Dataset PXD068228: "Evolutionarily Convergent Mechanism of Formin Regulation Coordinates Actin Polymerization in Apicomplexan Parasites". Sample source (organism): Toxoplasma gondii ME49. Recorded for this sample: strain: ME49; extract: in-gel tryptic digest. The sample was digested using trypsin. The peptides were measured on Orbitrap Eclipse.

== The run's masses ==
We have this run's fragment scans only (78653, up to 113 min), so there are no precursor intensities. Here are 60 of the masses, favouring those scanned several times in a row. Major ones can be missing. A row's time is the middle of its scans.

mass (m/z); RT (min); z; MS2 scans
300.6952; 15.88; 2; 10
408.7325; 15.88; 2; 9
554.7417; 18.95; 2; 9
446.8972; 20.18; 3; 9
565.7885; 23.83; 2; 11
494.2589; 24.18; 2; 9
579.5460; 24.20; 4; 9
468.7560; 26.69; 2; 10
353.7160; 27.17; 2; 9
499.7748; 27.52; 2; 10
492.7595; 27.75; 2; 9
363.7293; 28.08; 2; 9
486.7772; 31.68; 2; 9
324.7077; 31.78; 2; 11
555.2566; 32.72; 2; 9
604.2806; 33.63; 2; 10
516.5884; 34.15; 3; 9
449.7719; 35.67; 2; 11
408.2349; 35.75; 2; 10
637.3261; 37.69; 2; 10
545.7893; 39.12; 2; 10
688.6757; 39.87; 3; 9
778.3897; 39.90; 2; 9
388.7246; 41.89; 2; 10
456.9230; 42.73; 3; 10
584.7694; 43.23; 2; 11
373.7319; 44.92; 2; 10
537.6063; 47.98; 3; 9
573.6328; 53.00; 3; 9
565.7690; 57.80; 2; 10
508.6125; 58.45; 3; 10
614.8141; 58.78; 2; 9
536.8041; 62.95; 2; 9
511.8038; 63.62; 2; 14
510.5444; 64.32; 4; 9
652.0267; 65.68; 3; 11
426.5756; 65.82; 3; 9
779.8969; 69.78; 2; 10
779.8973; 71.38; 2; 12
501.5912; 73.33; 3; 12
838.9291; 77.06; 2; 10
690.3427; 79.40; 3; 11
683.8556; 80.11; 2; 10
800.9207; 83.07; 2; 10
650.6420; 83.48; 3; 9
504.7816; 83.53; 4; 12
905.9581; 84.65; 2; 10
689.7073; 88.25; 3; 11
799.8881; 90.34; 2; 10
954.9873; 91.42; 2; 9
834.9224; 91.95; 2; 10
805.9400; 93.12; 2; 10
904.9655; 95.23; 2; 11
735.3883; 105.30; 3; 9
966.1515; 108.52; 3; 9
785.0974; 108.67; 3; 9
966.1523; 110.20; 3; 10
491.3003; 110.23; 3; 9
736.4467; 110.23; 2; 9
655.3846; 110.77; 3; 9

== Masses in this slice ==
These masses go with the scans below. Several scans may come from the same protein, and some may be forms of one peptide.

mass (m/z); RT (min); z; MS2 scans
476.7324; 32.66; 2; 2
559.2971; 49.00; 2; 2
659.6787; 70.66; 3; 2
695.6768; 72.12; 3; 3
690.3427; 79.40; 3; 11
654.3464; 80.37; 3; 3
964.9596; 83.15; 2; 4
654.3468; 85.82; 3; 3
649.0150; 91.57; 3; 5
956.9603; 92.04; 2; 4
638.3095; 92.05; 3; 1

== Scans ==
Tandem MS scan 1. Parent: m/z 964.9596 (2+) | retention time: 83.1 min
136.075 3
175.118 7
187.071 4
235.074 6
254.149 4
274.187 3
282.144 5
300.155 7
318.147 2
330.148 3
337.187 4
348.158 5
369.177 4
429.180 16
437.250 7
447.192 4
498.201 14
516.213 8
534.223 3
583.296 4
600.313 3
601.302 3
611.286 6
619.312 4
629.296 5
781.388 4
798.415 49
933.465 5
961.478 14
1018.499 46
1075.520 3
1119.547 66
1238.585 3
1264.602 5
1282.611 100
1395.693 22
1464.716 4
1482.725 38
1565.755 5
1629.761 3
Likeliest peptide: EGIM(ox)SLYTGYPTYYVR (secure, 99%)
Protein: 2-oxoglutarate/malate translocase OMT (OMT, A0A125YNC4)
Peaks accounted for:
136.075	immonium Y
175.118	y1
187.071	b2
235.074	internal M(ox)S
274.187	y2
282.144	b3-H2O
300.155	b3
318.147	internal GIM(ox)
330.148	internal IM(ox)S-H2O
348.158	internal IM(ox)S
429.180	b4-H2O
437.250	y3
447.192	b4
516.213	b5-H2O
534.223	b5
600.313	y4
629.296	b6-H2O
781.388	y6-NH3
798.415	y6
961.478	y7
1018.499	y8
1119.547	y9
1264.602	y10-H2O
1282.611	y10
1395.693	y11
1464.716	y12-H2O
1482.725	y12
1565.755	y13-CH4SO
1629.761	y13

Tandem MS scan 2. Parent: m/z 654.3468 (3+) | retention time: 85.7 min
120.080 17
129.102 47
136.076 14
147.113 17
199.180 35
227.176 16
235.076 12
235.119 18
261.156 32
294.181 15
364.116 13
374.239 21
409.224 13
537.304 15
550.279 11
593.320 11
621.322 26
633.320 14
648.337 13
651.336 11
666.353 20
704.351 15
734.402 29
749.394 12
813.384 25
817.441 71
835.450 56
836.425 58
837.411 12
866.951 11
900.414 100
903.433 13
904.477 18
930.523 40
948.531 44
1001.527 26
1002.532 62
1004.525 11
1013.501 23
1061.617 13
Likeliest peptide: IAPHAMITLISM(ox)EYLNK (secure, 99%)
Protein: 2-oxoglutarate/malate translocase OMT (OMT, A0A125YNC4)
Peaks accounted for:
129.102	y1-H2O
136.076	immonium Y
147.113	y1
199.180	internal LI-CO
227.176	internal LI
235.076	internal SM(ox)
235.119	internal PH
261.156	y2
364.116	internal SM(ox)E
374.239	y3
409.224	b8-H2O²⁺
537.304	y4
550.279	internal PHAMI
593.320	a6
621.322	b6
666.353	y5
734.402	b7
813.384	y6
817.441	b8-H2O
835.450	b8
900.414	y7
930.523	b9-H2O
948.531	b9
1013.501	y8
1061.617	b10

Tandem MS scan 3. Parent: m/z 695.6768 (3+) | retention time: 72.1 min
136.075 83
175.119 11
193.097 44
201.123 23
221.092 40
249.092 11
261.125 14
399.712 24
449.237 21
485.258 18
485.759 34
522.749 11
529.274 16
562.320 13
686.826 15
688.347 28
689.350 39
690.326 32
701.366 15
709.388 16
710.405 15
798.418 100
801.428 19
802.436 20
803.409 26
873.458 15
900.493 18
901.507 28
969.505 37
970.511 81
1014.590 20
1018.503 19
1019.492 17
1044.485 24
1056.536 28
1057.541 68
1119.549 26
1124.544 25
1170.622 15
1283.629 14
Compared with scan 1, the neutral mass is about 156.10 Da heavier. Shared peaks include that scan's y1, y6, y8 and y9. Shifted by that mass: that scan's b5 to 690.326 (b6 here).
Likeliest peptide: REGIM(ox)SLYTGYPTYYVR (secure, 99%)
Protein: 2-oxoglutarate/malate translocase OMT (OMT, A0A125YNC4)
Peaks accounted for:
136.075	immonium Y
175.119	y1
399.712	y6²⁺
689.350	y11-H2O²⁺
690.326	b6
701.366	y5
798.418	y6
803.409	b7
1018.503	y8
1119.549	y9
1124.544	b10
Probable co-eluting peptide: GYISPYFITNSK (2+), giving b2 221.092, y4 449.237, y5 562.320, y6 709.388, y8 969.505, y9 1056.536

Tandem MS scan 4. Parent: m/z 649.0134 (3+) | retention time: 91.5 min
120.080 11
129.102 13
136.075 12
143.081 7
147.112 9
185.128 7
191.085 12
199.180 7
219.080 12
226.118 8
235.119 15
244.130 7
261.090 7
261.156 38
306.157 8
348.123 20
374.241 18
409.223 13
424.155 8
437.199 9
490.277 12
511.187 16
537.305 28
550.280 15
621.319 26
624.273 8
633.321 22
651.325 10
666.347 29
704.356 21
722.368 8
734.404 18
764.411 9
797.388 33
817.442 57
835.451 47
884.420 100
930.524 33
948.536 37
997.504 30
Against scan 2, the neutral mass is about 16.00 Da lighter. The peaks in common include that scan's b7, b8, b9, y1, y2, y3, y4 and y5. Shifted by that mass: that scan's y6 to 797.388, y7 to 884.420, y8 to 997.504.
Likeliest peptide: IAPHAMITLISMEYLNK (secure, 99%)
Protein: 2-oxoglutarate/malate translocase OMT (OMT, A0A125YNC4)
Peaks accounted for:
129.102	y1-H2O
136.075	immonium Y
147.112	y1
185.128	b2
191.085	internal SM-CO
219.080	internal SM
235.119	internal PH
244.130	y2-NH3
261.090	internal ME
261.156	y2
306.157	internal APH
348.123	internal SME
374.241	y3
409.223	b8-H2O²⁺
424.155	internal MEY
437.199	internal PHAM
490.277	b5
511.187	internal SMEY
537.305	y4
550.280	internal PHAMI
621.319	b6
651.325	internal PHAMIT
666.347	y5
734.404	b7
797.388	y6
817.442	b8-H2O
835.451	b8
884.420	y7
930.524	b9-H2O
948.536	b9
997.504	y8

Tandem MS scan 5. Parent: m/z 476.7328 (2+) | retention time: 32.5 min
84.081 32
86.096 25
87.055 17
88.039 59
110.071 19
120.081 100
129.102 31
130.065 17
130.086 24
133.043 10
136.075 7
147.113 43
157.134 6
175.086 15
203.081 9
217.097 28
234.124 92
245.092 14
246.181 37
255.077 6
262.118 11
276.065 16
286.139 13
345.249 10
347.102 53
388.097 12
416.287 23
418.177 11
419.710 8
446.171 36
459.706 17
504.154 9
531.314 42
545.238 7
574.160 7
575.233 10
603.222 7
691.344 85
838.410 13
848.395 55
Likeliest peptide: NFC(cam)DAVVK (secure, 99%)
Protein: 2-oxoglutarate/malate translocase OMT (OMT, A0A125YNC4)
Peaks accounted for:
84.081	immonium K-NH3
87.055	a1
88.039	immonium D
120.081	immonium F
129.102	y1-H2O
130.086	y1-NH3
133.043	immonium C(cam)
147.113	y1
234.124	a2
245.092	b2-NH3
246.181	y2
262.118	b2
276.065	internal C(cam)D
286.139	internal DAV
345.249	y3
347.102	internal C(cam)DA
416.287	y4
419.710	y7²⁺
446.171	internal C(cam)DAV
531.314	y5
691.344	y6
838.410	y7

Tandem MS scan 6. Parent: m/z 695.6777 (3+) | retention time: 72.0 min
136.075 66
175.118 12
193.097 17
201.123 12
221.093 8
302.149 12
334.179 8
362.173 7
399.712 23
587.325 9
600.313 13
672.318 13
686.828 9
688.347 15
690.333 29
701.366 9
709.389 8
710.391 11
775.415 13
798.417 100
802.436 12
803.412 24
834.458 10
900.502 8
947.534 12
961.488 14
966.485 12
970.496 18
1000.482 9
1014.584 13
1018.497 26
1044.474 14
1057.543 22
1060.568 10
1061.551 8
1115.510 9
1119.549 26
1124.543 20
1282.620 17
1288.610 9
Same precursor as scan 3 and at about the same time. Recurring here: that scan's b7, b10, y1, y5, y6, y6²⁺, y8 and y9.
Likeliest peptide: REGIM(ox)SLYTGYPTYYVR (secure, 99%)
Protein: 2-oxoglutarate/malate translocase OMT (OMT, A0A125YNC4)
Peaks accounted for:
136.075	immonium Y
175.118	y1
193.097	internal GY-CO
201.123	internal SL
221.093	internal GY
302.149	b5²⁺
362.173	internal YPT
399.712	y6²⁺
600.313	y4
672.318	b6-H2O
690.333	b6
701.366	y5
775.415	a7
798.417	y6
803.412	b7
961.488	y7
966.485	b8
1000.482	y8-H2O
1018.497	y8
1119.549	y9
1124.543	b10
1282.620	y10

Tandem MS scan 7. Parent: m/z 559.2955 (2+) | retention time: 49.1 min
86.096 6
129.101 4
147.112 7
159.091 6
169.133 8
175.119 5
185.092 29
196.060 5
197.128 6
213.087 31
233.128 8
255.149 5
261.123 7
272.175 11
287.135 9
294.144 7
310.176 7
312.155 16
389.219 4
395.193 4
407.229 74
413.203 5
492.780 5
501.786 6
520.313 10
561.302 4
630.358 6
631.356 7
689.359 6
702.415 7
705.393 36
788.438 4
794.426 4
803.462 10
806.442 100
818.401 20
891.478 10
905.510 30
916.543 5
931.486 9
Likeliest peptide: DPVTGQLPYK (probable, 90%)
Protein: 2-oxoglutarate/malate translocase OMT (OMT, A0A125YNC4)
Peaks accounted for:
86.096	immonium L/I
129.101	y1-H2O
147.112	y1
169.133	internal PV-CO
185.092	a2
197.128	internal PV
213.087	b2
233.128	internal PY-CO
261.123	internal PY
287.135	internal TGQ
294.144	b3-H2O
310.176	y2
312.155	b3
389.219	y3-H2O
395.193	b4-H2O
407.229	y3
413.203	b4
492.780	y9-H2O²⁺
501.786	y9²⁺
520.313	y4
705.393	y6
788.438	y7-H2O
806.442	y7
905.510	y8

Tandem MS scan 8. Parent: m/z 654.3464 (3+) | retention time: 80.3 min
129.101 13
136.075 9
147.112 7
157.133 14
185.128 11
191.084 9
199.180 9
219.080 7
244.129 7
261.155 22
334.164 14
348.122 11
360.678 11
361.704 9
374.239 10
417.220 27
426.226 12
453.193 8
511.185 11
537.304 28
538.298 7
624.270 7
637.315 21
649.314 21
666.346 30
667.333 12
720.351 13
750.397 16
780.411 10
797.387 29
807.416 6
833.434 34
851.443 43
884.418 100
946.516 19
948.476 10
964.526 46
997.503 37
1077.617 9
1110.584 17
Same precursor as scan 2, but 5 min earlier. A modification may sit on another residue here, which would move the fragments between the two sites. Recurring here: scan 2's y1, y2, y3, y4 and y5.
Likeliest peptide: IAPHAM(ox)ITLISMEYLNK (secure, 99%)
Protein: 2-oxoglutarate/malate translocase OMT (OMT, A0A125YNC4)
Peaks accounted for:
129.101	y1-H2O
136.075	immonium Y
147.112	y1
157.133	a2
185.128	b2
191.084	internal AM(ox)-CO
219.080	internal AM(ox)
244.129	y2-NH3
261.155	y2
348.122	internal SME
374.239	y3
417.220	b8-H2O²⁺
426.226	b8²⁺
453.193	internal PHAM(ox)
511.185	internal SMEY
537.304	y4
637.315	b6
649.314	y5-NH3
666.346	y5
750.397	b7
797.387	y6
833.434	b8-H2O
851.443	b8
884.418	y7
946.516	b9-H2O
964.526	b9
997.503	y8
1077.617	b10
1110.584	y9

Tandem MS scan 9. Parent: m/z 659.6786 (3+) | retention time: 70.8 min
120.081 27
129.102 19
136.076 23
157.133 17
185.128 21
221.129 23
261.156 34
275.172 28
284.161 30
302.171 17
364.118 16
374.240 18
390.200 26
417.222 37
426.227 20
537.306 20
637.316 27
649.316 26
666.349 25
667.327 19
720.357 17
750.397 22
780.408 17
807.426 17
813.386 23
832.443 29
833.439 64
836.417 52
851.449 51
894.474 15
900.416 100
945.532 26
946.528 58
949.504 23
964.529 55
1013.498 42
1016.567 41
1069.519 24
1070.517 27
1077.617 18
Relative to scan 2, the neutral mass is about 16.00 Da heavier. Shared peaks include that scan's y2, y3, y4, y5, y6, y7 and y8. Shifted by that mass: scan 2's b6 to 637.316, b7 to 750.397, b8 to 851.449, b9 to 964.529, b10 to 1077.617.
Likeliest peptide: IAPHAM(ox)ITLISM(ox)EYLNK (secure, 99%)
Protein: 2-oxoglutarate/malate translocase OMT (OMT, A0A125YNC4)
Peaks accounted for:
129.102	y1-H2O
136.076	immonium Y
157.133	a2
185.128	b2
261.156	y2
364.118	internal SM(ox)E
374.240	y3
417.222	b8-H2O²⁺
426.227	b8²⁺
537.306	y4
637.316	b6
649.316	y5-NH3
666.349	y5
667.327	internal PHAM(ox)IT
750.397	b7
813.386	y6
833.439	b8-H2O
836.417	y7-CH4SO
851.449	b8
900.416	y7
946.528	b9-H2O
949.504	y8-CH4SO
964.529	b9
1013.498	y8
1077.617	b10

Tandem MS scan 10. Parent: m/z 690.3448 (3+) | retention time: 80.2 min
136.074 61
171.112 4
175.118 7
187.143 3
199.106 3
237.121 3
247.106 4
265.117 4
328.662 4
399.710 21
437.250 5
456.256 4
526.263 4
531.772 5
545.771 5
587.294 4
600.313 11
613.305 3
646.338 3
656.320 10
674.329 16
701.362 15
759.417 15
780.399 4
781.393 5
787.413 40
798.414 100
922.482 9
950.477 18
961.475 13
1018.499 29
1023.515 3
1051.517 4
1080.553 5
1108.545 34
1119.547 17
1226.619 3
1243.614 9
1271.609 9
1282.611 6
Compared with scan 3, the neutral mass is about 16.00 Da lighter. Recurring here: that scan's y1, y5, y6, y6²⁺, y8 and y9. Moved by the same mass: that scan's b6 to 674.329, b7 to 787.413, b10 to 1108.545.
Likeliest peptide: REGIMSLYTGYPTYYVR (secure, 99%)
Protein: 2-oxoglutarate/malate translocase OMT (OMT, A0A125YNC4)
Peaks accounted for:
136.074	immonium Y
171.112	internal GI
175.118	y1
199.106	internal PT
237.121	internal YT-CO
247.106	internal YT-H2O
265.117	internal YT
328.662	b6-H2O²⁺
399.710	y6²⁺
437.250	y3
456.256	b4
526.263	b9²⁺
545.771	b10-H2O²⁺
587.294	b5
600.313	y4
646.338	a6
656.320	b6-H2O
674.329	b6
701.362	y5
759.417	a7
780.399	y6-H2O
781.393	y6-NH3
787.413	b7
798.414	y6
922.482	a8
950.477	b8
961.475	y7
1018.499	y8
1051.517	b9
1080.553	a10
1108.545	b10
1119.547	y9
1243.614	a11
1271.609	b11
1282.611	y10

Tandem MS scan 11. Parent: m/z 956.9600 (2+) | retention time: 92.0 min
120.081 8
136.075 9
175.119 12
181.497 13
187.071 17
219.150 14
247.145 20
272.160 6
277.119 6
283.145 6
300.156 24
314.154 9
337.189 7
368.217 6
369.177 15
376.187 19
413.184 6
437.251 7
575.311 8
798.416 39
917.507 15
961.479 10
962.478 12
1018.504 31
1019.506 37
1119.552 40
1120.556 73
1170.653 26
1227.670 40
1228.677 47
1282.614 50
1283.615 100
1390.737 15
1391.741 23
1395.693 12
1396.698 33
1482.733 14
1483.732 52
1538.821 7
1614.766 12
Relative to scan 1, this peptide measures about 16.00 Da lighter. Recurring here: that scan's y3, y6, y7, y8, y9, y10, y11 and y12.
Likeliest peptide: EGIMSLYTGYPTYYVR (secure, 99%)
Protein: 2-oxoglutarate/malate translocase OMT (OMT, A0A125YNC4)
Peaks accounted for:
136.075	immonium Y
175.119	y1
187.071	b2
272.160	a3
300.156	b3
413.184	b4-H2O
437.251	y3
798.416	y6
961.479	y7
962.478	y7 isotope
1018.504	y8
1019.506	y8 isotope
1119.552	y9
1282.614	y10
1395.693	y11
1482.733	y12
Probable co-eluting peptide: FVEFYGPGVQTLTLADR (2+), giving b2 247.145, b3 376.187, y8 917.507, y11 1170.653, y12 1227.670, y13 1390.737

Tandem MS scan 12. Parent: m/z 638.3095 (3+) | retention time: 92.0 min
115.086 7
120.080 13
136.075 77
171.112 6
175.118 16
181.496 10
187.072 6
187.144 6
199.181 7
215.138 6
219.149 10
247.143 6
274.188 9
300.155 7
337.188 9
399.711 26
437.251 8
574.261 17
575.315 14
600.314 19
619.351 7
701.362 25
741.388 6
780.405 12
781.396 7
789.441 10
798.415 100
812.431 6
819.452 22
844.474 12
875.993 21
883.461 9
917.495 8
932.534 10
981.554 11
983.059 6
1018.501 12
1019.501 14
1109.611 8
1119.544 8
Same neutral mass as scan 11, at another charge and at about the same time. Recurring here: scan 11's b2, b3, y1, y3, y6, y8 and y9.
Likeliest peptide: EGIMSLYTGYPTYYVR (secure, 99%)
Protein: 2-oxoglutarate/malate translocase OMT (OMT, A0A125YNC4)
Peaks accounted for:
136.075	immonium Y
171.112	internal GI
175.118	y1
187.072	b2
274.188	y2
300.155	b3
399.711	y6²⁺
437.251	y3
600.314	y4
701.362	y5
780.405	y6-H2O
798.415	y6
1018.501	y8
1019.501	y8 isotope
1119.544	y9

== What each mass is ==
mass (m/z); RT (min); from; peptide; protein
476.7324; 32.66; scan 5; NFC(cam)DAVVK; OMT
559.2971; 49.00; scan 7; DPVTGQLPYK; OMT
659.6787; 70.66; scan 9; IAPHAM(ox)ITLISM(ox)EYLNK; OMT
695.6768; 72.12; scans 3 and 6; REGIM(ox)SLYTGYPTYYVR; OMT
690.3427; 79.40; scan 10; REGIMSLYTGYPTYYVR; OMT
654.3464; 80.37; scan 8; IAPHAM(ox)ITLISMEYLNK; OMT
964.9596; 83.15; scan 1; EGIM(ox)SLYTGYPTYYVR; OMT
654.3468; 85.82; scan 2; IAPHAMITLISM(ox)EYLNK; OMT
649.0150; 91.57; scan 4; IAPHAMITLISMEYLNK; OMT
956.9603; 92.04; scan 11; EGIMSLYTGYPTYYVR; OMT
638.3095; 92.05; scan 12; EGIMSLYTGYPTYYVR; OMT

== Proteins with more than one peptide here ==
- Scans 1, 2, 3, 4, 5, 6, 7, 8, 9, 10, 11 and 12: 5 peptides of 2-oxoglutarate/malate translocase OMT (OMT, A0A125YNC4). These scans cover residues 261-278 and 282-315 of its 323 residues.